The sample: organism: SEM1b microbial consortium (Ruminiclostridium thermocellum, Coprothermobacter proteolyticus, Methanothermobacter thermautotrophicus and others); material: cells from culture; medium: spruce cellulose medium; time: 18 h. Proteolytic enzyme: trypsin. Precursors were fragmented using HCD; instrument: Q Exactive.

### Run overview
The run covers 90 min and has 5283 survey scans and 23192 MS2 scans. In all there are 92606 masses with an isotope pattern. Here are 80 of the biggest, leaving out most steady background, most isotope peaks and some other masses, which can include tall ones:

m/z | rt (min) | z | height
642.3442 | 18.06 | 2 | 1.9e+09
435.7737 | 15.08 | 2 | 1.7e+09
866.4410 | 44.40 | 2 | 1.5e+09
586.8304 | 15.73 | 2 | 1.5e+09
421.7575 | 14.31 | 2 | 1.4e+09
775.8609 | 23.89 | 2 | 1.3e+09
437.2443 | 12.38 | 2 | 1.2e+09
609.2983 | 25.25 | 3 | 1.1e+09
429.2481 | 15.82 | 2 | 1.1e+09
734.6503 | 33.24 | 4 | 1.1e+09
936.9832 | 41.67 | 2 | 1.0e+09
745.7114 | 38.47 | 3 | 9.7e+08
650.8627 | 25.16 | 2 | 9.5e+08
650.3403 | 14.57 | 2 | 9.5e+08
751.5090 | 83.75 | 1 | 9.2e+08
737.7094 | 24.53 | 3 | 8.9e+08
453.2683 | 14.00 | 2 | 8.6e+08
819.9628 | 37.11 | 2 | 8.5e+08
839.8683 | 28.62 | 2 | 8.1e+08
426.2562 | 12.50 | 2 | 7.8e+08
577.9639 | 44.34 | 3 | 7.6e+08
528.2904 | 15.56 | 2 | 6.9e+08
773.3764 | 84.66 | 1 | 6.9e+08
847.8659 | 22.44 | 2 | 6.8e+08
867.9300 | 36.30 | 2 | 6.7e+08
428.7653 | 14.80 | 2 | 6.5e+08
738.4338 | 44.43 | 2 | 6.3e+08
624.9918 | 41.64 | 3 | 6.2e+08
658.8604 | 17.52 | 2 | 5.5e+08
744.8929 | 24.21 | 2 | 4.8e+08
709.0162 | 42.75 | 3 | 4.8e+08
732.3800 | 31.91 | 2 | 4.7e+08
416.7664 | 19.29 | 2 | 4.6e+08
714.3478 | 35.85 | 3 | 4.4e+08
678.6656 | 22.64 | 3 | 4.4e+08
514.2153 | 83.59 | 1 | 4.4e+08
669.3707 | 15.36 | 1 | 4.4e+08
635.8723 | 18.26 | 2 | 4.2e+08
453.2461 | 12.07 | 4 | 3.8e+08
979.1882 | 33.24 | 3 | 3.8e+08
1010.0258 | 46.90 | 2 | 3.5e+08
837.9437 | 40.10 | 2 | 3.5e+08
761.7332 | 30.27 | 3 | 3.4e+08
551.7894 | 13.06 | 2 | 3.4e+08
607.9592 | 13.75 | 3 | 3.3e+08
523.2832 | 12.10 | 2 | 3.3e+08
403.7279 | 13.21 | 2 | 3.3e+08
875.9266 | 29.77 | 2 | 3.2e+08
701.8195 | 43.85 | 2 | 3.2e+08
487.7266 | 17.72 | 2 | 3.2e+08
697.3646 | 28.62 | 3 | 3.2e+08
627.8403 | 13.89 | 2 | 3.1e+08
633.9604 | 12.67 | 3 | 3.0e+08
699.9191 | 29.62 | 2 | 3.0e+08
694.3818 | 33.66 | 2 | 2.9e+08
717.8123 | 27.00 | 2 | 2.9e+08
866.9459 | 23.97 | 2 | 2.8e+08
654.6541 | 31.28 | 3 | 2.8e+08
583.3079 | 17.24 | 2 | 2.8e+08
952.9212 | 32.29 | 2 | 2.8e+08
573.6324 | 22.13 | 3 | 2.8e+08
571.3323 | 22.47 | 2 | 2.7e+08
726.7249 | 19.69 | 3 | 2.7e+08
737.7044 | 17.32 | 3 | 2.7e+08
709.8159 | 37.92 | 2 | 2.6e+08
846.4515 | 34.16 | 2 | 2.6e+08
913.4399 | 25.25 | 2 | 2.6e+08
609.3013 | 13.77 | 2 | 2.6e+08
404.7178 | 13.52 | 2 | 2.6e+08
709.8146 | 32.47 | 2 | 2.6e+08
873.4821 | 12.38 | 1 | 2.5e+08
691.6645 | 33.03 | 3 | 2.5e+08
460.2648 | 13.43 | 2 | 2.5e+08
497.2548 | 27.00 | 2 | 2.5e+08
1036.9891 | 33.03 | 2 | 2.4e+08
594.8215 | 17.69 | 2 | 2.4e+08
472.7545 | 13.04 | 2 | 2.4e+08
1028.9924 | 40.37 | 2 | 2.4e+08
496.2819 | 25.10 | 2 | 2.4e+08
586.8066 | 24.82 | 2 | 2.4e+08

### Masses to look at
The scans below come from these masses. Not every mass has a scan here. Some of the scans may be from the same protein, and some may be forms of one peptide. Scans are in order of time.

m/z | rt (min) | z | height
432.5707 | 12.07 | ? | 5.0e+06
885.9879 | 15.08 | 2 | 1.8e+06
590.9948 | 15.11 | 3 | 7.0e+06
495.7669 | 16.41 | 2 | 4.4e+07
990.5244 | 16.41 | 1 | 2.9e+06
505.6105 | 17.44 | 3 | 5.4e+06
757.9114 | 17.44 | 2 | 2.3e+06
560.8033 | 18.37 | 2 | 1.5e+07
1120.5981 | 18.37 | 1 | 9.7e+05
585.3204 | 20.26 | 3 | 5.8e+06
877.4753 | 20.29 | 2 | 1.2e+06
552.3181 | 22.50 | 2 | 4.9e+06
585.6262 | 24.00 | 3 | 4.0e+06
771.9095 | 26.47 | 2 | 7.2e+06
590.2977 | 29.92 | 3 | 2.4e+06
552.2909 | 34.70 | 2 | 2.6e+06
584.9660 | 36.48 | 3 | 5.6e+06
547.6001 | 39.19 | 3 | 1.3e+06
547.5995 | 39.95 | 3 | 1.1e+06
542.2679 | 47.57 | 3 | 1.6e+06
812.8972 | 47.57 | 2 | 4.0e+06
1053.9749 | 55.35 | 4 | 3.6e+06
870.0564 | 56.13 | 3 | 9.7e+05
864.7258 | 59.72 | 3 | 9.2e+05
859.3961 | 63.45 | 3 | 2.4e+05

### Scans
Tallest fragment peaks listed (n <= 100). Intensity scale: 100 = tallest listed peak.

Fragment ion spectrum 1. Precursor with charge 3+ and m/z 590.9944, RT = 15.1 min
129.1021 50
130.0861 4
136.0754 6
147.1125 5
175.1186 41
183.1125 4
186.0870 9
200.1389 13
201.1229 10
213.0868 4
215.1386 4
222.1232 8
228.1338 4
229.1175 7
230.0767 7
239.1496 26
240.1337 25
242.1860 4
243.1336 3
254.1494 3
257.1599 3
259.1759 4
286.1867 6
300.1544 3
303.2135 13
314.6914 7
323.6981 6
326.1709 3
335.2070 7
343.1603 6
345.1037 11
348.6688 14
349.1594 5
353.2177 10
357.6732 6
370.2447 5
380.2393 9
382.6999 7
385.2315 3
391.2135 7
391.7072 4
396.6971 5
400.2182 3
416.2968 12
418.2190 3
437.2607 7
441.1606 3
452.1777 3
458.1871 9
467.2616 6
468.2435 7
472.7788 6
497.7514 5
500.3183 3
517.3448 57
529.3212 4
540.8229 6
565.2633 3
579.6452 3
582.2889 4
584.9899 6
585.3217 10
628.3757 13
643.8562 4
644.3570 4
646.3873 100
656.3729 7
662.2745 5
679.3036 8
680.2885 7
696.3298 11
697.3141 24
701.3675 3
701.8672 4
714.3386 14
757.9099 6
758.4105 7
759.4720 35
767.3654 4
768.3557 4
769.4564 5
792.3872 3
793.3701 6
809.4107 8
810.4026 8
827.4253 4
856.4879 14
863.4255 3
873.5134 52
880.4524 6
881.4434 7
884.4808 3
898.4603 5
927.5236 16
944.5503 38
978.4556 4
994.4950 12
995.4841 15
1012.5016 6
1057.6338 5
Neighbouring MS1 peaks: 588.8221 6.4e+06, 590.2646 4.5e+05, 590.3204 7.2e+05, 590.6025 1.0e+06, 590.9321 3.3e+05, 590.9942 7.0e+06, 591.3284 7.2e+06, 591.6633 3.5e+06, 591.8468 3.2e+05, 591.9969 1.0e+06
Annotation: 175.1186 y1 | 303.2135 y2 | 416.2968 y3 | 517.3448 y4 | 259.1759 y4++ | 646.3873 y5 | 323.6981 y5++ | 759.4720 y6 | 380.2393 y6++ | 873.5134 y7 | 437.2607 y7++ | 944.5503 y8 | 472.7788 y8++ | 1057.6338 y9 | 529.3212 y9++ | 643.8562 y11++ | 701.3675 y12++ | 757.9099 y13++ | 257.1599 b2 | 370.2447 b3 | 714.3386 b6 | 357.6732 b6++ | 827.4253 b7 | 898.4603 b8 | 1012.5016 b9 | 286.1867 y2-NH3 | 200.1389 y3-NH3++ | 500.3183 y4-NH3 | 628.3757 y5-H2O | 314.6914 y5-H2O++ | 856.4879 y7-NH3 | 927.5236 y8-NH3 | 239.1496 b2-H2O | 240.1337 b2-NH3 | 353.2177 b3-NH3 | 467.2616 b4-H2O | 468.2435 b4-NH3 | 582.2889 b5-NH3 | 696.3298 b6-H2O | 697.3141 b6-NH3 | 348.6688 b6-H2O++ | 349.1594 b6-NH3++ | 809.4107 b7-H2O | 810.4026 b7-NH3 | 880.4524 b8-H2O | 994.4950 b9-H2O | 995.4841 b9-NH3 | 497.7514 b9-H2O++ | 584.9899 parent-H2O+++ | 585.3217 parent-NH3+++ | 186.0870 AN internal | 201.1229 LD-CO internal | 215.1386 TL internal | 228.1338 NI internal | 229.1175 LD internal | 230.0767 DN internal | 242.1860 KL internal | 243.1336 IE internal | 300.1544 DLA internal | 343.1603 LDN internal | 345.1037 DND internal | 458.1871 LDND internal | 644.3570 y11++ isotope | 701.8672 y12++ isotope | 758.4105 y13++ isotope
Peptide matches:
  QKLDNDLANIETLKR [0.99]

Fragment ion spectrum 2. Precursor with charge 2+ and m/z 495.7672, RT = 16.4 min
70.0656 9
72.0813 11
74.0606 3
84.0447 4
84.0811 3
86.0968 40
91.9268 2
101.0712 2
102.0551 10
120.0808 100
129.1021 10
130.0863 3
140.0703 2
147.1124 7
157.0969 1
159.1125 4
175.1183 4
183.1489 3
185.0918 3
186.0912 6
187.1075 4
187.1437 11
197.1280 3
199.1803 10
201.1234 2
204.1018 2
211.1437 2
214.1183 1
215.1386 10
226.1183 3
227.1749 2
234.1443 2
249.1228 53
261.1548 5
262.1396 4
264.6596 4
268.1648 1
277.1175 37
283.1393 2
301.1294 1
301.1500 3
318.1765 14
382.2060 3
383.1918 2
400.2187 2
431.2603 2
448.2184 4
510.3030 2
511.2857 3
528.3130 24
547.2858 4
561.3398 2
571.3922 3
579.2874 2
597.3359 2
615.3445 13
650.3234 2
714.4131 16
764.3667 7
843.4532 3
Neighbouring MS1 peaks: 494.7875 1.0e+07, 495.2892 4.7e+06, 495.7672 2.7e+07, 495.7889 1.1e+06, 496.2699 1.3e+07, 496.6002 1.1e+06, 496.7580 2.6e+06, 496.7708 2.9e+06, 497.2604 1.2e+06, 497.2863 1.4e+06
Annotation: 147.1124 y1 | 261.1548 y2 | 318.1765 y3 | 431.2603 y4 | 528.3130 y5 | 264.6596 y5++ | 615.3445 y6 | 714.4131 y7 | 843.4532 y8 | 277.1175 b2 | 129.1021 y1-H2O | 130.0863 y1-NH3 | 301.1500 y3-NH3 | 511.2857 y5-NH3 | 597.3359 y6-H2O | 249.1228 a2 | 157.0969 SP-CO internal | 159.1125 VS-CO internal | 183.1489 PL-CO internal | 185.0918 SP internal | 187.1075 VS internal | 211.1437 PL internal | 268.1648 PLG internal | 382.2060 PLGN internal | 70.0656 Imm-P | 72.0813 Imm-V | 84.0447 Imm-E-H2O | 84.0811 Imm-K-NH3 | 86.0968 Imm-L/I | 102.0551 Imm-E | 120.0808 Imm-F
Peptide matches:
  FEVSPLGNK [0.99]

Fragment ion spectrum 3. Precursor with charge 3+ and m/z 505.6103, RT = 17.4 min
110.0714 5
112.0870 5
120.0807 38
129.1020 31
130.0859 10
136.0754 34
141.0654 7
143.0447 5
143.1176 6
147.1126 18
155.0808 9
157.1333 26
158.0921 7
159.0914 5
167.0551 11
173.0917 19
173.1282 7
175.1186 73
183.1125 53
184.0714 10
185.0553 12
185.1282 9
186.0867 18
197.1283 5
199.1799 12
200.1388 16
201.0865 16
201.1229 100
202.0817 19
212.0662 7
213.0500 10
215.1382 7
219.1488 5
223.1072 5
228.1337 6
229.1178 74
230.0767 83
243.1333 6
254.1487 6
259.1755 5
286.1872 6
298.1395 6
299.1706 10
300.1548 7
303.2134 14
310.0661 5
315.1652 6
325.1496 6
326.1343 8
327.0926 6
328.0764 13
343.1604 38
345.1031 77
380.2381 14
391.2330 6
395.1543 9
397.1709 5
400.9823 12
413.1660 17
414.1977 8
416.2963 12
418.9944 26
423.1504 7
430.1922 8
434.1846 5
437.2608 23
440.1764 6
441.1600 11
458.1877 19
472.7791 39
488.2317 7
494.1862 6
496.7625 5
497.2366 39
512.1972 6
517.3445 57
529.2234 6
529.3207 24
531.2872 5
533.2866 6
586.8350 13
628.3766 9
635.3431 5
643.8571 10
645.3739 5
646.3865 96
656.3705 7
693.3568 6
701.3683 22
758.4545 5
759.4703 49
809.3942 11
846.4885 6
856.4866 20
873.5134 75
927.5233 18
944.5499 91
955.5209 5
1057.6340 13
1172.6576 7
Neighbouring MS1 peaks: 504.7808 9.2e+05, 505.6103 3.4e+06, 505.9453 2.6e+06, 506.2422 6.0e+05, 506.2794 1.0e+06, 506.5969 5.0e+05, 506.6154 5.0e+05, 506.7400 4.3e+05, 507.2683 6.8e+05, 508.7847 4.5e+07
Against scan 1, the neutral mass is about 256.15 Da lighter. Shared peaks include scan 1's y7, y7++, y8, y8++, y9, y9++, y11++ and y12++. Moved by the same mass: that scan's b6 to 458.1877 (b4 here).
Annotation: 175.1186 y1 | 303.2134 y2 | 416.2963 y3 | 517.3445 y4 | 259.1755 y4++ | 646.3865 y5 | 759.4703 y6 | 380.2381 y6++ | 873.5134 y7 | 437.2608 y7++ | 944.5499 y8 | 472.7791 y8++ | 1057.6340 y9 | 529.3207 y9++ | 1172.6576 y10 | 586.8350 y10++ | 643.8571 y11++ | 701.3683 y12++ | 229.1178 b2 | 343.1604 b3 | 458.1877 b4 | 158.0921 y1-NH3 | 286.1872 y2-NH3 | 200.1388 y3-NH3++ | 628.3766 y5-H2O | 856.4866 y7-NH3 | 927.5233 y8-NH3 | 635.3431 y11-NH3++ | 325.1496 b3-H2O | 326.1343 b3-NH3 | 440.1764 b4-H2O | 441.1600 b4-NH3 | 201.1229 a2 | 315.1652 a3 | 430.1922 a4 | 157.1333 LA-CO internal | 185.1282 LA internal | 186.0867 AN internal | 197.1283 TL-H2O internal | 202.0817 DN-CO internal | 215.1382 TL internal | 228.1337 NI internal | 230.0767 DN internal | 243.1333 IE internal | 299.1706 LAN internal | 300.1548 DLA internal | 345.1031 DND internal | 414.1977 NDLA internal | 112.0870 Imm-R-NH3
Peptide matches:
  LDNDLANIETLKR [0.99]

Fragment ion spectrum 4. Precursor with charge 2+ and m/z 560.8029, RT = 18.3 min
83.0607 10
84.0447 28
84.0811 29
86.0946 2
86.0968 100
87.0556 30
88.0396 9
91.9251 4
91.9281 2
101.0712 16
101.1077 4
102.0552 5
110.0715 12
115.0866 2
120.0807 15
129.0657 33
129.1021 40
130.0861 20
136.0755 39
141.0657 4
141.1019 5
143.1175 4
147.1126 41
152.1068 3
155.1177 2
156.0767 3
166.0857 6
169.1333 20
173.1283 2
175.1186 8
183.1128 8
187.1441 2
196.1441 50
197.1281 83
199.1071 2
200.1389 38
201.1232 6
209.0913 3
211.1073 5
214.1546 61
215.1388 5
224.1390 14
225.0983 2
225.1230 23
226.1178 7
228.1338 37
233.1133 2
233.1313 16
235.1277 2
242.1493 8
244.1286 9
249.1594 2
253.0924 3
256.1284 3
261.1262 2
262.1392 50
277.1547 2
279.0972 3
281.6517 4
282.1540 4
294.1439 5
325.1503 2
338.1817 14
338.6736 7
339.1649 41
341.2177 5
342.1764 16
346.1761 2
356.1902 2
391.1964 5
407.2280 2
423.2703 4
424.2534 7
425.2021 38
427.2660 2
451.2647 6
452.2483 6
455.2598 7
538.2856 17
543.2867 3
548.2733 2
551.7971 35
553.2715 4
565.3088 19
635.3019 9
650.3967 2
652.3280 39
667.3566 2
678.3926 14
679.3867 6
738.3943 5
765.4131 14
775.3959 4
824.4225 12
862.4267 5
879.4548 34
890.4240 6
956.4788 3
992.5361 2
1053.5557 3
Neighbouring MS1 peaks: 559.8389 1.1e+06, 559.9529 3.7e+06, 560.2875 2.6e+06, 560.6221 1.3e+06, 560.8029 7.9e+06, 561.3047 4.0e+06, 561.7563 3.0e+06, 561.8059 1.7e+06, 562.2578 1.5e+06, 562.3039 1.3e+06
Annotation: 147.1126 y1 | 262.1392 y2 | 425.2021 y3 | 538.2856 y4 | 652.3280 y5 | 765.4131 y6 | 879.4548 y7 | 992.5361 y8 | 242.1493 b2 | 356.1902 b3 | 129.1021 y1-H2O | 130.0861 y1-NH3 | 244.1286 y2-H2O | 635.3019 y5-NH3 | 862.4267 y7-NH3 | 224.1390 b2-H2O | 225.1230 b2-NH3 | 338.1817 b3-H2O | 339.1649 b3-NH3 | 451.2647 b4-H2O | 452.2483 b4-NH3 | 565.3088 b5-H2O | 678.3926 b6-H2O | 956.4788 b8-H2O | 101.0712 a1 | 214.1546 a2 | 551.7971 parent-H2O++ | 200.1389 IN-CO internal | 228.1338 IN internal | 249.1594 LY-CO internal | 277.1547 LY internal | 279.0972 YD internal | 341.2177 INI internal | 342.1764 NIN internal | 391.1964 NLY internal | 455.2598 ININ internal | 84.0447 Imm-Q-NH3 | 84.0811 Imm-K-NH3 | 86.0968 Imm-L/I | 87.0556 Imm-N | 88.0396 Imm-D | 101.1077 Imm-K | 136.0755 Imm-Y
Peptide matches:
  QININLYDK [0.99]

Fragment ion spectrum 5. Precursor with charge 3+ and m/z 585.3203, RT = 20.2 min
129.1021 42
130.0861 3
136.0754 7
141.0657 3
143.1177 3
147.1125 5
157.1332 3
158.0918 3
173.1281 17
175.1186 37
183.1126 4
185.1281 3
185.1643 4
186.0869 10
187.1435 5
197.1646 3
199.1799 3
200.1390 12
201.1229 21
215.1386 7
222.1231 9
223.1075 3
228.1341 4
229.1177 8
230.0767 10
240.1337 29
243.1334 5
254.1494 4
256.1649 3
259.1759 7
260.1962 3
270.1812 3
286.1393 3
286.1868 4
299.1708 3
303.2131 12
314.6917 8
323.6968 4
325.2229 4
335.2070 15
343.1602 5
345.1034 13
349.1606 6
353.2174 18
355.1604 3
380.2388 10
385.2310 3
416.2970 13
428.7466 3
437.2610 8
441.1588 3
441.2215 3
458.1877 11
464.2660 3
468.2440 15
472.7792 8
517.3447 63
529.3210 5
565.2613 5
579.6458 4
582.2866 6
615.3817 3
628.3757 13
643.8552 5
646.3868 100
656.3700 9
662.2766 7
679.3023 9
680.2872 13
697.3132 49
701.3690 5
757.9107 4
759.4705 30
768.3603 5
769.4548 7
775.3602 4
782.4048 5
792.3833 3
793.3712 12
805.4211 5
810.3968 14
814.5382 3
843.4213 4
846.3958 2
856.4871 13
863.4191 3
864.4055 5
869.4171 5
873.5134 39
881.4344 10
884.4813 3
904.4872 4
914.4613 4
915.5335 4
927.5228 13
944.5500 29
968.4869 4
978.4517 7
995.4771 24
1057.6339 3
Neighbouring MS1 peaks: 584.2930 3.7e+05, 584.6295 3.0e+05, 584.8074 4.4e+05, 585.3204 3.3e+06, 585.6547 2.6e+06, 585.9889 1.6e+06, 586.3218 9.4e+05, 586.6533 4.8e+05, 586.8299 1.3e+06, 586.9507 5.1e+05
Relative to scan 1, the neutral mass is about 17.02 Da lighter. The peaks in common include that scan's y7++, y8, y8++, y9, y9++, y11++, y12++ and y13++. Moved by the same mass, divided by the ion's charge: that scan's b2 to 240.1337, b3 to 353.2174, b6 to 697.3132, b6++ to 349.1606, b7 to 810.3968.
Annotation: 175.1186 y1 | 303.2131 y2 | 416.2970 y3 | 517.3447 y4 | 259.1759 y4++ | 646.3868 y5 | 323.6968 y5++ | 759.4705 y6 | 380.2388 y6++ | 873.5134 y7 | 437.2610 y7++ | 944.5500 y8 | 472.7792 y8++ | 1057.6339 y9 | 529.3210 y9++ | 643.8552 y11++ | 701.3690 y12++ | 757.9107 y13++ | 240.1337 b2 | 353.2174 b3 | 468.2440 b4 | 582.2866 b5 | 697.3132 b6 | 349.1606 b6++ | 810.3968 b7 | 881.4344 b8 | 441.2215 b8++ | 995.4771 b9 | 158.0918 y1-NH3 | 286.1868 y2-NH3 | 200.1390 y3-NH3++ | 628.3757 y5-H2O | 314.6917 y5-H2O++ | 856.4871 y7-NH3 | 428.7466 y7-NH3++ | 927.5228 y8-NH3 | 464.2660 y8-NH3++ | 222.1231 b2-H2O | 223.1075 b2-NH3 | 335.2070 b3-H2O | 565.2613 b5-NH3 | 679.3023 b6-H2O | 680.2872 b6-NH3 | 792.3833 b7-H2O | 793.3712 b7-NH3 | 863.4191 b8-H2O | 864.4055 b8-NH3 | 978.4517 b9-NH3 | 325.2229 a3 | 782.4048 a7 | 579.6458 parent-NH3+++ | 157.1332 LA-CO internal | 185.1281 LA internal | 186.0869 AN internal | 187.1435 TL-CO internal | 201.1229 LD-CO internal | 215.1386 TL internal | 228.1341 NI internal | 229.1177 LD internal | 230.0767 DN internal | 243.1334 IE internal | 299.1708 LAN internal | 343.1602 LDN internal | 345.1034 DND internal | 458.1877 LDND internal
Peptide matches:
  [Gln->pyro-Glu]-QKLDNDLANIETLKR [0.99]

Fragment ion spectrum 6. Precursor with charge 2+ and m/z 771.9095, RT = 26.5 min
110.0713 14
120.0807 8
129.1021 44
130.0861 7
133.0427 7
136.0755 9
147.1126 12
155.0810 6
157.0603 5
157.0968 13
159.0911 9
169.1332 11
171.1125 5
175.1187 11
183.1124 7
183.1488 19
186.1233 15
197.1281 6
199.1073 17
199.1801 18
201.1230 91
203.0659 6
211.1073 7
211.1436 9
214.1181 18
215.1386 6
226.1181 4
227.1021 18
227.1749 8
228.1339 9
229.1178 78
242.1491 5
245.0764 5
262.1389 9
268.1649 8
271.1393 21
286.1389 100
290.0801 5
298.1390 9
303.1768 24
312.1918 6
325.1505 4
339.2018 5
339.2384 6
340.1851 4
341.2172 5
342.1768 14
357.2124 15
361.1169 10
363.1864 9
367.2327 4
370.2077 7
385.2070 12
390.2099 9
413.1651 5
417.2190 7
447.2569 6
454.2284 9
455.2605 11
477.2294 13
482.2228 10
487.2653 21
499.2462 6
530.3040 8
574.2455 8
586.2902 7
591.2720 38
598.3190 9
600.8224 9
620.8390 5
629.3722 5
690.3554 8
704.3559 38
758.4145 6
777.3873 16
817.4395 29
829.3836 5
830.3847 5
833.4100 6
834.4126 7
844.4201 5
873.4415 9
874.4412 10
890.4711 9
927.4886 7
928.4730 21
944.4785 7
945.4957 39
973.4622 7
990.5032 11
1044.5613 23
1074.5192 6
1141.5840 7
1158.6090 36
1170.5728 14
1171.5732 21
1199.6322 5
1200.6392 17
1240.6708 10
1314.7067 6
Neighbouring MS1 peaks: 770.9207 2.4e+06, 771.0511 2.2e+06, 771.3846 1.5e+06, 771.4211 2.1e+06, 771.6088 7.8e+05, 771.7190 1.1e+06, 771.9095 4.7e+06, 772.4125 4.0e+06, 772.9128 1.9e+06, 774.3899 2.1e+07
Annotation: 147.1126 y1 | 262.1389 y2 | 363.1864 y3 | 477.2294 y4 | 591.2720 y5 | 704.3559 y6 | 817.4395 y7 | 945.4957 y8 | 1044.5613 y9 | 1158.6090 y10 | 1314.7067 y12 | 229.1178 b2 | 286.1389 b3 | 385.2070 b4 | 499.2462 b5 | 598.3190 b6 | 129.1021 y1-H2O | 130.0861 y1-NH3 | 574.2455 y5-NH3 | 927.4886 y8-H2O | 928.4730 y8-NH3 | 1141.5840 y10-NH3 | 211.1073 b2-H2O | 482.2228 b5-NH3 | 201.1230 a2 | 357.2124 a4 | 157.0968 GV internal | 171.1125 LG internal | 186.1233 VN-CO internal | 199.1801 II-CO internal | 214.1181 VN internal | 227.1749 II internal | 228.1339 VQ internal | 242.1491 QI internal | 271.1393 GVN internal | 341.2172 VQI internal | 342.1768 NVQ internal | 370.2077 GVNV internal | 455.2605 NVQI internal
Peptide matches:
  DLGVNVQIINNTDK [0.99]

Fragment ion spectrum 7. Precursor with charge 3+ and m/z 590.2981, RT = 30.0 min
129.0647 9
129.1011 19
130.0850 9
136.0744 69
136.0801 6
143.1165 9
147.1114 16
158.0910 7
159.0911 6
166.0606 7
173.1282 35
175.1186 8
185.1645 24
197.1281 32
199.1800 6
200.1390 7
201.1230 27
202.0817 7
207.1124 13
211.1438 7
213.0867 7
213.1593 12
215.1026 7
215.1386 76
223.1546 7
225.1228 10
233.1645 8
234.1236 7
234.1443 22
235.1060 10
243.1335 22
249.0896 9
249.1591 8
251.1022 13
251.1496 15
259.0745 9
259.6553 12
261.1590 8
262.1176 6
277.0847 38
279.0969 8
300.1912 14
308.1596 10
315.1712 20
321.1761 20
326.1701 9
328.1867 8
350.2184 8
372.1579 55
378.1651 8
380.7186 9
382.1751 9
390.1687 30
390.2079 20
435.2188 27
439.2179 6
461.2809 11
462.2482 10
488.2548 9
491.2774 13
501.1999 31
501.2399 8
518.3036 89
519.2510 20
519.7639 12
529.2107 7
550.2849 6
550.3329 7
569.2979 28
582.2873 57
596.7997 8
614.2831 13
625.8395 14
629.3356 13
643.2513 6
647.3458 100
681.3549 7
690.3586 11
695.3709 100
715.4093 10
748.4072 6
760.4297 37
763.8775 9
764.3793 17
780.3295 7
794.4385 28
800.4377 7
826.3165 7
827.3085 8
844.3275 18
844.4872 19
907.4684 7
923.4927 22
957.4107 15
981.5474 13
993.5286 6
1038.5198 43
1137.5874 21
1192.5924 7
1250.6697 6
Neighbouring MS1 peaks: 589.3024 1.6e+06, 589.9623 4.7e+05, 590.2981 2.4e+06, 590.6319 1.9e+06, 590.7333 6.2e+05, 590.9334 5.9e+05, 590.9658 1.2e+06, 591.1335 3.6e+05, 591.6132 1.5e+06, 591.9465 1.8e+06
Annotation: 147.1114 y1 | 461.2809 y4 | 518.3036 y5 | 259.6553 y5++ | 647.3458 y6 | 760.4297 y7 | 380.7186 y7++ | 923.4927 y8 | 462.2482 y8++ | 1038.5198 y9 | 519.7639 y9++ | 1137.5874 y10 | 569.2979 y10++ | 1250.6697 y11 | 625.8395 y11++ | 690.3586 y12++ | 763.8775 y13++ | 243.1335 b2 | 390.1687 b3 | 129.1011 y1-H2O | 130.0850 y1-NH3 | 629.3356 y6-H2O | 315.1712 y6-H2O++ | 681.3549 y12-H2O++ | 225.1228 b2-H2O | 326.1701 b3-CH4SO | 372.1579 b3-H2O | 501.1999 b4-H2O | 614.2831 b5-H2O | 215.1386 a2 | 185.1645 LV-CO internal | 213.1593 LV internal | 215.1026 VD internal | 249.0896 M[Oxidation]E-CO internal | 251.1022 DY-CO internal | 259.0745 M[Oxidation]E-H2O internal | 277.0847 M[Oxidation]E internal | 279.0969 DY internal | 328.1867 LVD internal | 378.1651 VDY internal | 136.0744 Imm-Y
Peptide matches:
  EIM[Oxidation]ELVDYLEGGTRK [0.99]

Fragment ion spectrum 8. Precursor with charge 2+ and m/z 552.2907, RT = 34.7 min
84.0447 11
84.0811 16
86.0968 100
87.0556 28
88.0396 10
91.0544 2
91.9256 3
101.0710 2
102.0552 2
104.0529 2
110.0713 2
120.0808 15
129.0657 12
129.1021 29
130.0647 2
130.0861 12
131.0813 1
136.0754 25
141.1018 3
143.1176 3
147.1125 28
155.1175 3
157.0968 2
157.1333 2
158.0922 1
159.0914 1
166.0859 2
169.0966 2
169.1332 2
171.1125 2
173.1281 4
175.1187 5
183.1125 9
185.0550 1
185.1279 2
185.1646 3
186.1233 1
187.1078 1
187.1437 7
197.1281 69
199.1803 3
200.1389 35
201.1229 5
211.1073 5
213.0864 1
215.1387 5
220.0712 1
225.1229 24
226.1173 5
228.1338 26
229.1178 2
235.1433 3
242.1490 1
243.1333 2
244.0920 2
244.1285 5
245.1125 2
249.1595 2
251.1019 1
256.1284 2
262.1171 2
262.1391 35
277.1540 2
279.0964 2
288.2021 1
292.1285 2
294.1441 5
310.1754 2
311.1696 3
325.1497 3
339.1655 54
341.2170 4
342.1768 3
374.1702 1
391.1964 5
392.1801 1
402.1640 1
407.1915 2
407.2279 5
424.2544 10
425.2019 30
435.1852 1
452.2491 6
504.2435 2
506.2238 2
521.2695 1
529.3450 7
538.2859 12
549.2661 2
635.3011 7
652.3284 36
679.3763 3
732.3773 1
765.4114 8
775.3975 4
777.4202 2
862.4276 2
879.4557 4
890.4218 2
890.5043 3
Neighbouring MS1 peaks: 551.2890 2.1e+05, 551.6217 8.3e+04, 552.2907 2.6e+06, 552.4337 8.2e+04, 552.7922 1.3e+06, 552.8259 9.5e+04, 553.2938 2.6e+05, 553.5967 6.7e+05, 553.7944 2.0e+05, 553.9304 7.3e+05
Relative to scan 4, the neutral mass is about 17.02 Da lighter. The peaks in common include that scan's y1, y2, y3, y4, y5, y6 and y7. Shifted by that mass: that scan's b2 to 225.1229, b3 to 339.1655.
Annotation: 147.1125 y1 | 262.1391 y2 | 425.2019 y3 | 538.2859 y4 | 652.3284 y5 | 765.4114 y6 | 879.4557 y7 | 225.1229 b2 | 339.1655 b3 | 452.2491 b4 | 679.3763 b6 | 129.1021 y1-H2O | 130.0861 y1-NH3 | 244.1285 y2-H2O | 245.1125 y2-NH3 | 407.1915 y3-H2O | 635.3011 y5-NH3 | 862.4276 y7-NH3 | 549.2661 b5-NH3 | 84.0447 a1 | 197.1281 a2 | 311.1696 a3 | 424.2544 a4 | 200.1389 IN-CO internal | 228.1338 IN internal | 249.1595 LY-CO internal | 251.1019 YD-CO internal | 277.1540 LY internal | 279.0964 YD internal | 341.2170 INI internal | 342.1768 NIN internal | 391.1964 NLY internal | 392.1801 LYD internal | 506.2238 NLYD internal | 84.0811 Imm-K-NH3 | 86.0968 Imm-L/I | 87.0556 Imm-N | 88.0396 Imm-D | 101.0710 Imm-Q | 136.0754 Imm-Y
Peptide matches:
  [Gln->pyro-Glu]-QININLYDK [0.99]

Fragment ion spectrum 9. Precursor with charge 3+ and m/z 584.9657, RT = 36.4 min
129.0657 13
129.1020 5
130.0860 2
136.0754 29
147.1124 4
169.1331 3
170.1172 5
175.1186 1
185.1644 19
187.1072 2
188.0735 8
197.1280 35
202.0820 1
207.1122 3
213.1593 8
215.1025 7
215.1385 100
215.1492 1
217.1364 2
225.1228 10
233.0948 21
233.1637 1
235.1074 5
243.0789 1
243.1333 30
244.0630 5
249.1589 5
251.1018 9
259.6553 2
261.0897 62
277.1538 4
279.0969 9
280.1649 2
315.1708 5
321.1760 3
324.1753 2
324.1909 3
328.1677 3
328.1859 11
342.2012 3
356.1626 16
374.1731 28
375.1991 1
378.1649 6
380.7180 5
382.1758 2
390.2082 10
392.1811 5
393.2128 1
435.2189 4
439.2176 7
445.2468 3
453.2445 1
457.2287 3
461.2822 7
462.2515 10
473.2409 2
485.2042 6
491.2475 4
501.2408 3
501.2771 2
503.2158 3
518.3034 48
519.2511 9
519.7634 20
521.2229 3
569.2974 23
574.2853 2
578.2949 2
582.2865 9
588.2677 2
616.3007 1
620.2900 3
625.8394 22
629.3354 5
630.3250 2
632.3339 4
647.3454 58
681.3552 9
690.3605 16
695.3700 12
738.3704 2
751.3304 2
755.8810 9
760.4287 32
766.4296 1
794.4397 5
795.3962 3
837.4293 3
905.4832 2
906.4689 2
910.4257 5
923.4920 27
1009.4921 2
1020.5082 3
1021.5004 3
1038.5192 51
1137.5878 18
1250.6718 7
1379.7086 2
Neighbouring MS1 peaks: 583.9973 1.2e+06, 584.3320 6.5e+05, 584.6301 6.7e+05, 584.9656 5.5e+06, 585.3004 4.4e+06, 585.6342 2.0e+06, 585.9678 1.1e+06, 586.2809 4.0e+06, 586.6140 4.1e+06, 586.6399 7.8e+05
Against scan 7, the neutral mass is about 16.00 Da lighter. The peaks in common include scan 7's y8++, y9, y9++, y10, y10++, y11, y11++ and y12++. Shifted by that mass, divided by the ion's charge: that scan's b3 to 374.1731, y13++ to 755.8810.
Annotation: 147.1124 y1 | 461.2822 y4 | 518.3034 y5 | 259.6553 y5++ | 647.3454 y6 | 324.1753 y6++ | 760.4287 y7 | 380.7180 y7++ | 923.4920 y8 | 462.2515 y8++ | 1038.5192 y9 | 519.7634 y9++ | 1137.5878 y10 | 569.2974 y10++ | 1250.6718 y11 | 625.8394 y11++ | 1379.7086 y12 | 690.3605 y12++ | 755.8810 y13++ | 243.1333 b2 | 374.1731 b3 | 503.2158 b4 | 616.3007 b5 | 129.1020 y1-H2O | 130.0860 y1-NH3 | 501.2771 y5-NH3 | 629.3354 y6-H2O | 630.3250 y6-NH3 | 315.1708 y6-H2O++ | 905.4832 y8-H2O | 906.4689 y8-NH3 | 453.2445 y8-H2O++ | 1020.5082 y9-H2O | 1021.5004 y9-NH3 | 681.3552 y12-H2O++ | 225.1228 b2-H2O | 356.1626 b3-H2O | 485.2042 b4-H2O | 215.1385 a2 | 185.1644 LV-CO internal | 187.1072 VD-CO internal | 213.1593 LV internal | 215.1025 VD internal | 233.0948 ME-CO internal | 243.0789 ME-H2O internal | 249.1589 YL-CO internal | 251.1018 DY-CO internal | 261.0897 ME internal | 277.1538 YL internal | 279.0969 DY internal | 324.1909 ELV-H2O internal | 328.1859 LVD internal | 342.2012 ELV internal | 378.1649 VDY internal | 392.1811 DYL internal | 457.2287 ELVD internal | 473.2409 MELV internal | 491.2475 LVDY internal | 521.2229 DYLE internal | 136.0754 Imm-Y
Peptide matches:
  EIMELVDYLEGGTRK [0.99]

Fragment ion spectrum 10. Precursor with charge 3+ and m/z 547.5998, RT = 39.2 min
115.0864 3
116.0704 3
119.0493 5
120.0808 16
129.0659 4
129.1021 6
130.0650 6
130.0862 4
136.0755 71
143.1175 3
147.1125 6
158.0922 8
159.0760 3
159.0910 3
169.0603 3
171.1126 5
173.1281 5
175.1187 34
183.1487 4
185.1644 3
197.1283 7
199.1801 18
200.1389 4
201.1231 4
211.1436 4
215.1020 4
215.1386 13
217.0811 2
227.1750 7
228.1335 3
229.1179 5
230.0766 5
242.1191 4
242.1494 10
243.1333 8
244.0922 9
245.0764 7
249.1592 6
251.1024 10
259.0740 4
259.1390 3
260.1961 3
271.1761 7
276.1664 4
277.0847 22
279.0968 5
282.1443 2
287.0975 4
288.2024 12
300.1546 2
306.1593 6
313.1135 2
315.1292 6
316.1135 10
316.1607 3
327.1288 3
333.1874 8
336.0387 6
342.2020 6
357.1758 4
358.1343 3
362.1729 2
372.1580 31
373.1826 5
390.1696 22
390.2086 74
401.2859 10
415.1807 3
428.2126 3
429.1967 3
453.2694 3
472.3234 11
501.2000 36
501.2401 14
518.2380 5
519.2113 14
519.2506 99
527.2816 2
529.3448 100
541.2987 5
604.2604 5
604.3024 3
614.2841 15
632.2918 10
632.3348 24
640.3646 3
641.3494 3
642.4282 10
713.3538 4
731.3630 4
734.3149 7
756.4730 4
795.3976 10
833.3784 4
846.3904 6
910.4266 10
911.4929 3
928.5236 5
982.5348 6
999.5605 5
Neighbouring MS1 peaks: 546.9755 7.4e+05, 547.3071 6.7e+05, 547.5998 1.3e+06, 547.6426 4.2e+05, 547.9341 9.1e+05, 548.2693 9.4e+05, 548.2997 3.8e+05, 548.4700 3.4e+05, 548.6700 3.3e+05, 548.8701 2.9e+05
Relative to scan 7, the neutral mass is about 128.09 Da lighter. The peaks in common include that scan's b2 and b3. Shifted by that mass: that scan's y4 to 333.1874 (y3 here), y5 to 390.2086 (y4 here), y6 to 519.2506 (y5 here), y7 to 632.3348 (y6 here), y8 to 795.3976 (y7 here).
Annotation: 175.1187 y1 | 276.1664 y2 | 333.1874 y3 | 390.2086 y4 | 519.2506 y5 | 632.3348 y6 | 795.3976 y7 | 910.4266 y8 | 243.1333 b2 | 390.1696 b3 | 519.2113 b4 | 632.2918 b5 | 731.3630 b6 | 846.3904 b7 | 158.0922 y1-NH3 | 259.1390 y2-NH3 | 316.1607 y3-NH3 | 373.1826 y4-NH3 | 501.2401 y5-H2O | 372.1580 b3-H2O | 501.2000 b4-H2O | 614.2841 b5-H2O | 713.3538 b6-H2O | 215.1386 a2 | 362.1729 a3 | 604.3024 a5 | 159.0760 GT internal | 215.1020 VD internal | 244.0922 EGG internal | 251.1024 DY-CO internal | 259.0740 M[Oxidation]E-H2O internal | 277.0847 M[Oxidation]E internal | 279.0968 DY internal | 282.1443 LEG-H2O internal | 300.1546 LEG internal | 357.1758 LEGG internal | 136.0755 Imm-Y
Peptide matches:
  EIM[Oxidation]ELVDYLEGGTR [0.99]
Likely interfering peptide: LLDQAVAGDNIGALLR [z=3] - 227.1750 b2 | 288.2024 y2 | 342.2020 b3 | 401.2859 y3 | 472.3234 y4 | 529.3448 y5 | 541.2987 b5 | 640.3646 b6 | 642.4282 y6 | 756.4730 y7 | 928.5236 y9 | 999.5605 y10

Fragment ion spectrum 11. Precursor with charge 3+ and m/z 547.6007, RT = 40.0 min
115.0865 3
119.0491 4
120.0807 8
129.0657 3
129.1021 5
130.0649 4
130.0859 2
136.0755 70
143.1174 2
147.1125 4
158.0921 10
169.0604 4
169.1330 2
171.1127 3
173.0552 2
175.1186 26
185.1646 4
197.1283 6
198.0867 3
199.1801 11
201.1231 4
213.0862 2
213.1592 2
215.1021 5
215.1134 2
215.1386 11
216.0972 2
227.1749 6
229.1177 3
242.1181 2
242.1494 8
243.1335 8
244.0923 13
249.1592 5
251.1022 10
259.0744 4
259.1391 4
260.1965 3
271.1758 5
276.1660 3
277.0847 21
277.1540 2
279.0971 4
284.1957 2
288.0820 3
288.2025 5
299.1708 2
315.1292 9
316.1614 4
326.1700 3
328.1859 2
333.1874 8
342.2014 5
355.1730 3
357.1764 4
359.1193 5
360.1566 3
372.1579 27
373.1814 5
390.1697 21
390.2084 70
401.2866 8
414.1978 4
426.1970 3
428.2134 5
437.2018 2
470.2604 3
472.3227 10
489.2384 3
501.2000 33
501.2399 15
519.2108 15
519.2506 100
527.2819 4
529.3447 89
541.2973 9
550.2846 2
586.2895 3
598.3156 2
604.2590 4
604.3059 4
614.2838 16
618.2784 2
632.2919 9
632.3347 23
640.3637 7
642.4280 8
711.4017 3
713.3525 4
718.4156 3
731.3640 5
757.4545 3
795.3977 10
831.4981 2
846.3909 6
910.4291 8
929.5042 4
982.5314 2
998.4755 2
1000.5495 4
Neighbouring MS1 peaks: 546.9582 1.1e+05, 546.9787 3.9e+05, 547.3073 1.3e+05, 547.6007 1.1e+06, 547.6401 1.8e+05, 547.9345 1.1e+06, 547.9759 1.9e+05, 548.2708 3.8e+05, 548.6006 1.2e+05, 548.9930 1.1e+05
Same precursor as scan 10. The peaks in common include scan 10's y1, y2, y3, y4, y5, y6, y7 and y8.
Annotation: 175.1186 y1 | 276.1660 y2 | 333.1874 y3 | 390.2084 y4 | 519.2506 y5 | 632.3347 y6 | 795.3977 y7 | 910.4291 y8 | 243.1335 b2 | 390.1697 b3 | 519.2108 b4 | 632.2919 b5 | 731.3640 b6 | 846.3909 b7 | 158.0921 y1-NH3 | 259.1391 y2-NH3 | 316.1614 y3-NH3 | 373.1814 y4-NH3 | 501.2399 y5-H2O | 326.1700 b3-CH4SO | 372.1579 b3-H2O | 501.2000 b4-H2O | 614.2838 b5-H2O | 713.3525 b6-H2O | 215.1386 a2 | 185.1646 LV-CO internal | 198.0867 GGT-H2O internal | 213.1592 LV internal | 215.1021 VD internal | 216.0972 GGT internal | 244.0923 EGG internal | 249.1592 YL-CO internal | 251.1022 DY-CO internal | 259.0744 M[Oxidation]E-H2O internal | 277.0847 M[Oxidation]E internal | 277.1540 YL internal | 279.0971 DY internal | 328.1859 LVD internal | 357.1764 LEGG internal | 489.2384 M[Oxidation]ELV internal | 136.0755 Imm-Y
Peptide matches:
  EIM[Oxidation]ELVDYLEGGTR [0.99]
Likely interfering peptide: LLDQAVAGDNIGALLR [z=3] - 227.1749 b2 | 288.2025 y2 | 342.2014 b3 | 401.2866 y3 | 470.2604 b4 | 472.3227 y4 | 529.3447 y5 | 541.2973 b5 | 640.3637 b6 | 642.4280 y6 | 711.4017 b7

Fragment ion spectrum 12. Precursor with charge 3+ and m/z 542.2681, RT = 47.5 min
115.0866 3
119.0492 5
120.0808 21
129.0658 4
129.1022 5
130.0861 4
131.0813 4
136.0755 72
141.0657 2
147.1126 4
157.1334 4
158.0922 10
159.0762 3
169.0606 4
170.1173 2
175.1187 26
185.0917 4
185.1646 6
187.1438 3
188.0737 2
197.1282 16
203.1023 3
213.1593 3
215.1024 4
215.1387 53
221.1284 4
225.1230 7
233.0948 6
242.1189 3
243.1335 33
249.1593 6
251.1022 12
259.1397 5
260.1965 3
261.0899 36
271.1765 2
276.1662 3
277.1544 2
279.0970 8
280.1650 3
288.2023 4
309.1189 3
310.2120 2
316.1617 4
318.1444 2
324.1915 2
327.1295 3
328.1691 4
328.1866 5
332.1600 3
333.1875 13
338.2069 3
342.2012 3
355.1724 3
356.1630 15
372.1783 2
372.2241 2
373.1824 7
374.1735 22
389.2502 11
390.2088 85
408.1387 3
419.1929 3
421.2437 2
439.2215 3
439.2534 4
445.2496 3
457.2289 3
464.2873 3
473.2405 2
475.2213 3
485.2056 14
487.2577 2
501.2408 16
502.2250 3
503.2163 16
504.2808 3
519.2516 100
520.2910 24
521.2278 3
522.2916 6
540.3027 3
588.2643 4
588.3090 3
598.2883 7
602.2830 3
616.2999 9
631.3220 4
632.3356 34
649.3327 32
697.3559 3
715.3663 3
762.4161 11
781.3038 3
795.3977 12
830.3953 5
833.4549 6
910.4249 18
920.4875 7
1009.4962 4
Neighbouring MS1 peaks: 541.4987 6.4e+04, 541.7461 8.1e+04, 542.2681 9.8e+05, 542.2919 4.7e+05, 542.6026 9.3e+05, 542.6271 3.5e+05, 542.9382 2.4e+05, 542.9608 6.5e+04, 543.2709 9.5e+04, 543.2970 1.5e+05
Against scan 10, this peptide measures about 16.00 Da lighter. Recurring here: that scan's y1, y2, y3, y4, y5, y6, y7 and y8. Moved by the same mass: scan 10's b3 to 374.1735, b4 to 503.2163, b5 to 616.2999, b6 to 715.3663, b7 to 830.3953.
Annotation: 175.1187 y1 | 276.1662 y2 | 333.1875 y3 | 390.2088 y4 | 519.2516 y5 | 632.3356 y6 | 795.3977 y7 | 910.4249 y8 | 1009.4962 y9 | 243.1335 b2 | 374.1735 b3 | 503.2163 b4 | 616.2999 b5 | 715.3663 b6 | 830.3953 b7 | 158.0922 y1-NH3 | 259.1397 y2-NH3 | 316.1617 y3-NH3 | 373.1824 y4-NH3 | 501.2408 y5-H2O | 502.2250 y5-NH3 | 225.1230 b2-H2O | 356.1630 b3-H2O | 485.2056 b4-H2O | 598.2883 b5-H2O | 697.3559 b6-H2O | 215.1387 a2 | 475.2213 a4 | 588.3090 a5 | 131.0813 GT-CO internal | 141.0657 GT-H2O internal | 159.0762 GT internal | 185.1646 LV-CO internal | 213.1593 LV internal | 215.1024 VD internal | 233.0948 ME-CO internal | 249.1593 YL-CO internal | 251.1022 DY-CO internal | 261.0899 ME internal | 277.1544 YL internal | 279.0970 DY internal | 324.1915 ELV-H2O internal | 328.1866 LVD internal | 342.2012 ELV internal | 457.2289 ELVD internal | 473.2405 MELV internal | 487.2577 IMEL internal | 136.0755 Imm-Y
Peptide matches:
  EIMELVDYLEGGTR [0.99]

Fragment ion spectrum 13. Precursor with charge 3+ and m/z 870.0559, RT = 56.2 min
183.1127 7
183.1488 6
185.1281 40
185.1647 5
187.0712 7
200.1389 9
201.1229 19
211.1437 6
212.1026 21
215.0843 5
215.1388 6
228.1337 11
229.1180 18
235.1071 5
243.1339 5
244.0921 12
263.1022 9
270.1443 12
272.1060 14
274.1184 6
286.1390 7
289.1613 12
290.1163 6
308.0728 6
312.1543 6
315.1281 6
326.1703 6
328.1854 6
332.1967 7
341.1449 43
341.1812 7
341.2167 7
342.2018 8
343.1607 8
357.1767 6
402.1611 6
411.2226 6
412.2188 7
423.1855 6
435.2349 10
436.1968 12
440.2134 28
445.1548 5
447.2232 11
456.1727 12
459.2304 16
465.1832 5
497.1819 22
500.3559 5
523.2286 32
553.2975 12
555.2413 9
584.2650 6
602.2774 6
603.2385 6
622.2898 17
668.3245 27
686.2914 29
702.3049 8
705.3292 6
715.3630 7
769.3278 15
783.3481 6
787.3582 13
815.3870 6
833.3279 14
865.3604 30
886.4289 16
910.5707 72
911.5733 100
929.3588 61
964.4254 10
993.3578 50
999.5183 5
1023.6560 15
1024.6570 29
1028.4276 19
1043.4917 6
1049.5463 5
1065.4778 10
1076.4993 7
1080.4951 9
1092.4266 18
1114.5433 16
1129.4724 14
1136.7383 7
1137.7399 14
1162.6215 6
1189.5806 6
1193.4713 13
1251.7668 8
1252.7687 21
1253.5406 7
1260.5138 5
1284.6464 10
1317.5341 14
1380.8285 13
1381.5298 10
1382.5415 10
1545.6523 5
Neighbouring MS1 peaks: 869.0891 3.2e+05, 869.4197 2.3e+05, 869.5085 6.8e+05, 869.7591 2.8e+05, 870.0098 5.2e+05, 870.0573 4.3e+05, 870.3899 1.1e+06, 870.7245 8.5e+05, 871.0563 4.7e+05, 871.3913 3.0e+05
Annotation: 289.1613 y2 | 436.1968 y3 | 523.2286 y4 | 686.2914 y5 | 833.3279 y6 | 993.3578 y7 | 497.1819 y7++ | 1092.4266 y8 | 1193.4713 y9 | 1381.5298 y11 | 185.1281 b2 | 332.1967 b3 | 447.2232 b4 | 787.3582 b7 | 886.4289 b8 | 999.5183 b9 | 1114.5433 b10 | 1284.6464 b12 | 459.2304 y4-CH4SO | 622.2898 y5-CH4SO | 769.3278 y6-CH4SO | 929.3588 y7-CH4SO | 465.1832 y7-CH4SO++ | 1028.4276 y8-CH4SO | 1129.4724 y9-CH4SO | 1260.5138 y10-CH4SO | 1317.5341 y11-CH4SO | 1545.6523 y13-CH4SO | 272.1060 GMT-H2O internal | 286.1390 DLG internal | 290.1163 GMT internal | 328.1854 VLD internal | 341.1449 PNE internal | 342.2018 EVL internal | 343.1607 NEV internal | 440.2134 PNEV internal | 456.1727 DPNE internal | 553.2975 PNEVL internal | 668.3245 PNEVLD internal | 1382.5415 y11 isotope
Peptide matches:
  AIFDPNEVLDLGMTVC[Carbamidomethyl]M[Oxidation]YSM[Oxidation]NR [0.99]

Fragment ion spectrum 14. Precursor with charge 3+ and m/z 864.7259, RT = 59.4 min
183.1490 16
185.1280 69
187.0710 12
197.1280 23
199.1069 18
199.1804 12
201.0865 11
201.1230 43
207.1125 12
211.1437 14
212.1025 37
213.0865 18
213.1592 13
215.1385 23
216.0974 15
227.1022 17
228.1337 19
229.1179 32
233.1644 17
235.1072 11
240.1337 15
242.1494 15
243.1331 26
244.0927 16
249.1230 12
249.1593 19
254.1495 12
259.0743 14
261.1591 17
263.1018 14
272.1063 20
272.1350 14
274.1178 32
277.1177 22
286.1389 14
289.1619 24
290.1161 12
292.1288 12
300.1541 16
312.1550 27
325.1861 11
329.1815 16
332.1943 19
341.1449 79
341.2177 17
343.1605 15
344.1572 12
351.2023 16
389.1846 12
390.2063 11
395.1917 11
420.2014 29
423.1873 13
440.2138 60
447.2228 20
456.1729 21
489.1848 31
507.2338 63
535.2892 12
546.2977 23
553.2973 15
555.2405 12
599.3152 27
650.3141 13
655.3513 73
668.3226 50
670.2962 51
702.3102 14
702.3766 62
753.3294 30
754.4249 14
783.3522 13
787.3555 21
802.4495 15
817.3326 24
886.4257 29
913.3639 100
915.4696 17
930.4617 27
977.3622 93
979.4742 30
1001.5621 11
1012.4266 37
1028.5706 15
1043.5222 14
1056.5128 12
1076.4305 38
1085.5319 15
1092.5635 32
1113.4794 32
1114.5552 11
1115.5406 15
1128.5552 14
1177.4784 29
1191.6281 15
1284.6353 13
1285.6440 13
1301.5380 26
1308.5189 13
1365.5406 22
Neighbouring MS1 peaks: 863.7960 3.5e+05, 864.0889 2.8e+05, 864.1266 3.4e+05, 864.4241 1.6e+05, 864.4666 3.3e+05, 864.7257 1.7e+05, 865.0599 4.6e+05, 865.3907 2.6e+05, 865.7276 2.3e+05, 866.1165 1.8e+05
Against scan 13, the neutral mass is about 15.99 Da lighter. The peaks in common include that scan's b2, b3, b4, b7, b8, b12 and y2. Moved by the same mass: that scan's y3 to 420.2014, y4 to 507.2338, y5 to 670.2962, y6 to 817.3326, y7 to 977.3622.
Annotation: 289.1619 y2 | 420.2014 y3 | 507.2338 y4 | 670.2962 y5 | 817.3326 y6 | 977.3622 y7 | 489.1848 y7++ | 1076.4305 y8 | 1177.4784 y9 | 1308.5189 y10 | 1365.5406 y11 | 185.1280 b2 | 332.1943 b3 | 447.2228 b4 | 787.3555 b7 | 886.4257 b8 | 1284.6353 b12 | 272.1350 y2-NH3 | 753.3294 y6-CH4SO | 913.3639 y7-CH4SO | 1012.4266 y8-CH4SO | 1113.4794 y9-CH4SO | 1301.5380 y11-CH4SO | 272.1063 GMT-H2O internal | 286.1389 DLG internal | 290.1161 GMT internal | 341.1449 PNE internal | 343.1605 NEV internal | 389.1846 GMTV internal | 440.2138 PNEV internal | 456.1729 DPNE internal | 553.2973 PNEVL internal | 668.3226 PNEVLD internal | 1285.6440 b12 isotope
Peptide matches:
  AIFDPNEVLDLGMTVC[Carbamidomethyl]M[Oxidation]YSMNR [0.99]

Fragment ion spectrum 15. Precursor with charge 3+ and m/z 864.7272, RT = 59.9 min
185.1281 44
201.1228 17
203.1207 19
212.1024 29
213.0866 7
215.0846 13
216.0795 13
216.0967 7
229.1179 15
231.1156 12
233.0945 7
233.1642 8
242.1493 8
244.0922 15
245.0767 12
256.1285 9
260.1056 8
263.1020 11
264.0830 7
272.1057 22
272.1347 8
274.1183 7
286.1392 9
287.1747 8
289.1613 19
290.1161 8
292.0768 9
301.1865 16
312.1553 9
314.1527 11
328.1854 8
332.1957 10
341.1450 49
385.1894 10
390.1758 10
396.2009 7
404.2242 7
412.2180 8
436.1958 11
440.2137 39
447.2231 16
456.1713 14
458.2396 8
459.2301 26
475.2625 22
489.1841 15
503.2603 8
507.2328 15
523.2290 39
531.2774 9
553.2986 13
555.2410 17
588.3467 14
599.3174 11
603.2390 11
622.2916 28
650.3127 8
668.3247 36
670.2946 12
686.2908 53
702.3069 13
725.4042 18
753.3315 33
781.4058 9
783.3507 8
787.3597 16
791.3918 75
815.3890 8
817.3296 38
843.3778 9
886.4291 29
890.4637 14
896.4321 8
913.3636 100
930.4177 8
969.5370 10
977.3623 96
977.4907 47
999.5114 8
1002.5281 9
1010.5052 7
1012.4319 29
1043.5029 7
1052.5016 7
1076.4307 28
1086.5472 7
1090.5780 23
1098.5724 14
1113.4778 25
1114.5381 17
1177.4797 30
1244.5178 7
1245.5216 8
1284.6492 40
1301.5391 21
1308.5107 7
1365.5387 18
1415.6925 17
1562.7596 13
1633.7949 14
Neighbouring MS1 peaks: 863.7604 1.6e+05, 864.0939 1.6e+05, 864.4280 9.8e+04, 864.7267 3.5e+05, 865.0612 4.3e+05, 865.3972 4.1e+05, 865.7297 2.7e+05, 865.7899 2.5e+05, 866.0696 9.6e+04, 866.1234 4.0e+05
Same precursor as scan 14. A modification may sit on another residue here, which would move the fragments between the two sites. Shared peaks include that scan's y2, y6, y7, y7++, y8, y9, y10 and y11.
Annotation: 289.1613 y2 | 436.1958 y3 | 523.2290 y4 | 686.2908 y5 | 817.3296 y6 | 977.3623 y7 | 489.1841 y7++ | 1076.4307 y8 | 1177.4797 y9 | 1308.5107 y10 | 1365.5387 y11 | 185.1281 b2 | 332.1957 b3 | 447.2231 b4 | 787.3597 b7 | 886.4291 b8 | 999.5114 b9 | 1114.5381 b10 | 1284.6492 b12 | 1415.6925 b13 | 272.1347 y2-NH3 | 459.2301 y4-CH4SO | 622.2916 y5-CH4SO | 753.3315 y6-CH4SO | 913.3636 y7-CH4SO | 1012.4319 y8-CH4SO | 1113.4778 y9-CH4SO | 1244.5178 y10-CH4SO | 1301.5391 y11-CH4SO | 1086.5472 a10 | 272.1057 GMT-H2O internal | 286.1392 DLG internal | 290.1161 GMT internal | 328.1854 VLD internal | 341.1450 PNE internal | 440.2137 PNEV internal | 456.1713 DPNE internal | 553.2986 PNEVL internal | 668.3247 PNEVLD internal | 1245.5216 y10-CH4SO isotope
Peptide matches:
  AIFDPNEVLDLGMTVC[Carbamidomethyl]MYSM[Oxidation]NR [0.98]

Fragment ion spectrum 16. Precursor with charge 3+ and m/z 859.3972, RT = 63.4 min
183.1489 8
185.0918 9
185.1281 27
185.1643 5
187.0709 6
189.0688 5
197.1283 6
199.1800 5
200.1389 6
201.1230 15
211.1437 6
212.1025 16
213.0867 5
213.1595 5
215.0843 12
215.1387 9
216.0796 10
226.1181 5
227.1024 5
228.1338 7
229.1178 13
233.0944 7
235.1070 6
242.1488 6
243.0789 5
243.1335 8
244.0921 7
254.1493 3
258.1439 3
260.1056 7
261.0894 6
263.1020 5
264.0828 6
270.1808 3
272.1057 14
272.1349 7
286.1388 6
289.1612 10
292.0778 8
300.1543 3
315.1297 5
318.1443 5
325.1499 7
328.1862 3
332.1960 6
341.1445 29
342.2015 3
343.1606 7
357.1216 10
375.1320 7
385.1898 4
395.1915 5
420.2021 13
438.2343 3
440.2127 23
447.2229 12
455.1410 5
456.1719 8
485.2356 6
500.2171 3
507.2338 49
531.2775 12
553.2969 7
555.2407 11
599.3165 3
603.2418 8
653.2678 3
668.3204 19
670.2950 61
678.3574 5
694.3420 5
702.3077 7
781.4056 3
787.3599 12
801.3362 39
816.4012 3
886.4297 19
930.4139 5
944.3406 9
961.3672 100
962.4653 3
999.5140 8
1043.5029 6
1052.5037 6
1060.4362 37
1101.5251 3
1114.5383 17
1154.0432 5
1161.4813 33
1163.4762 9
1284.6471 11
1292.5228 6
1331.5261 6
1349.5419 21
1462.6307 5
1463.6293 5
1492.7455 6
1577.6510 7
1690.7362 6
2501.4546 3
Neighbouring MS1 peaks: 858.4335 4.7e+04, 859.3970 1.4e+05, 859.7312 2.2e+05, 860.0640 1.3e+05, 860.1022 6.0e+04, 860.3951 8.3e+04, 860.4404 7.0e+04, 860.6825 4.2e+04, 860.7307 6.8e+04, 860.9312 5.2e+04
Relative to scan 14, the neutral mass is about 15.99 Da lighter. Recurring here: scan 14's b4, b7, b8, b12, y2, y3, y4 and y5. Moved by the same mass: scan 14's y6 to 801.3362, y7 to 961.3672, y8 to 1060.4362, y9 to 1161.4813, y10 to 1292.5228.
Annotation: 289.1612 y2 | 420.2021 y3 | 507.2338 y4 | 670.2950 y5 | 801.3362 y6 | 961.3672 y7 | 1060.4362 y8 | 1161.4813 y9 | 1292.5228 y10 | 1349.5419 y11 | 1462.6307 y12 | 1577.6510 y13 | 1690.7362 y14 | 185.1281 b2 | 332.1960 b3 | 447.2229 b4 | 787.3599 b7 | 886.4297 b8 | 999.5140 b9 | 1114.5383 b10 | 1284.6471 b12 | 272.1349 y2-NH3 | 653.2678 y5-NH3 | 944.3406 y7-NH3 | 1331.5261 y11-H2O | 185.0918 DP-CO internal | 185.1643 VL-CO internal | 189.0688 GM internal | 201.1230 TV internal | 212.1025 PN internal | 213.0867 DP internal | 213.1595 VL internal | 215.0843 MT-H2O internal | 229.1178 EV internal | 233.0944 MT internal | 235.1070 FD-CO internal | 244.0921 NE internal | 260.1056 VC[Carbamidomethyl] internal | 263.1020 FD internal | 264.0828 C[Carbamidomethyl]M-CO internal | 286.1388 DLG internal | 292.0778 C[Carbamidomethyl]M internal | 325.1499 NEV-H2O internal | 328.1862 VLD internal | 341.1445 PNE internal | 342.2015 EVL internal | 343.1606 NEV internal | 440.2127 PNEV internal | 455.1410 C[Carbamidomethyl]MY internal | 456.1719 DPNE internal | 553.2969 PNEVL internal | 668.3204 PNEVLD internal | 1463.6293 y12 isotope
Peptide matches:
  AIFDPNEVLDLGMTVC[Carbamidomethyl]MYSMNR [0.99]

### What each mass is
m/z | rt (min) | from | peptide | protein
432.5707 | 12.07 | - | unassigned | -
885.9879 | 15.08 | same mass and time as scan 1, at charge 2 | QKLDNDLANIETLKR | Uncharacterized protein (A3DEF4)
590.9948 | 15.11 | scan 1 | QKLDNDLANIETLKR | Uncharacterized protein (A3DEF4)
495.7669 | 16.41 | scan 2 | FEVSPLGNK | Uncharacterized protein (A3DEF4)
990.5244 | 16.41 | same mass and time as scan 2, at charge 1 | FEVSPLGNK | Uncharacterized protein (A3DEF4)
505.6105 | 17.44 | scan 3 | LDNDLANIETLKR | Uncharacterized protein (A3DEF4)
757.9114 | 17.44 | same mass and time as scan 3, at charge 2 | LDNDLANIETLKR | Uncharacterized protein (A3DEF4)
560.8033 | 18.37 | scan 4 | QININLYDK | Uncharacterized protein (A3DEF4)
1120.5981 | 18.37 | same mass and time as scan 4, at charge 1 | QININLYDK | Uncharacterized protein (A3DEF4)
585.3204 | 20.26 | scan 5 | [Gln->pyro-Glu]-QKLDNDLANIETLKR | Uncharacterized protein (A3DEF4)
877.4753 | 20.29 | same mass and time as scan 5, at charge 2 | [Gln->pyro-Glu]-QKLDNDLANIETLKR | Uncharacterized protein (A3DEF4)
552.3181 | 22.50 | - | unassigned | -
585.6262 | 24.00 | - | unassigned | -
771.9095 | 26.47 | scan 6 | DLGVNVQIINNTDK | Uncharacterized protein (A3DEF4)
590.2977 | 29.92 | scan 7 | EIM[Oxidation]ELVDYLEGGTRK | Uncharacterized protein (A3DEF4)
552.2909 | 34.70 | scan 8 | [Gln->pyro-Glu]-QININLYDK | Uncharacterized protein (A3DEF4)
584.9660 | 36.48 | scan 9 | EIMELVDYLEGGTRK | Uncharacterized protein (A3DEF4)
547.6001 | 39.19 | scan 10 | EIM[Oxidation]ELVDYLEGGTR | Uncharacterized protein (A3DEF4)
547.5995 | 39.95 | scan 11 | EIM[Oxidation]ELVDYLEGGTR | Uncharacterized protein (A3DEF4)
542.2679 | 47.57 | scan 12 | EIMELVDYLEGGTR | Uncharacterized protein (A3DEF4)
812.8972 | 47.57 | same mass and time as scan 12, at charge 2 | EIMELVDYLEGGTR | Uncharacterized protein (A3DEF4)
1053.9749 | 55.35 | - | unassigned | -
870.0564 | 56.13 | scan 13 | AIFDPNEVLDLGMTVC[Carbamidomethyl]M[Oxidation]YSM[Oxidation]NR | Uncharacterized protein (A3DEF4)
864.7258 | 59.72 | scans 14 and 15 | AIFDPNEVLDLGMTVC[Carbamidomethyl]M[Oxidation]YSMNR | Uncharacterized protein (A3DEF4)
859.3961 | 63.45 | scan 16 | AIFDPNEVLDLGMTVC[Carbamidomethyl]MYSMNR | Uncharacterized protein (A3DEF4)

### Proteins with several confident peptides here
- Scans 1, 2, 3, 4, 5, 6, 7, 8, 9, 10, 11, 12, 13, 14, 15 and 16: 8 peptides of Uncharacterized protein (Cthe_1101, A3DEF4, Acetivibrio thermocellus). These scans cover residues 51-65, 145-159, 165-173, 203-224 and 382-404 of its 430 residues.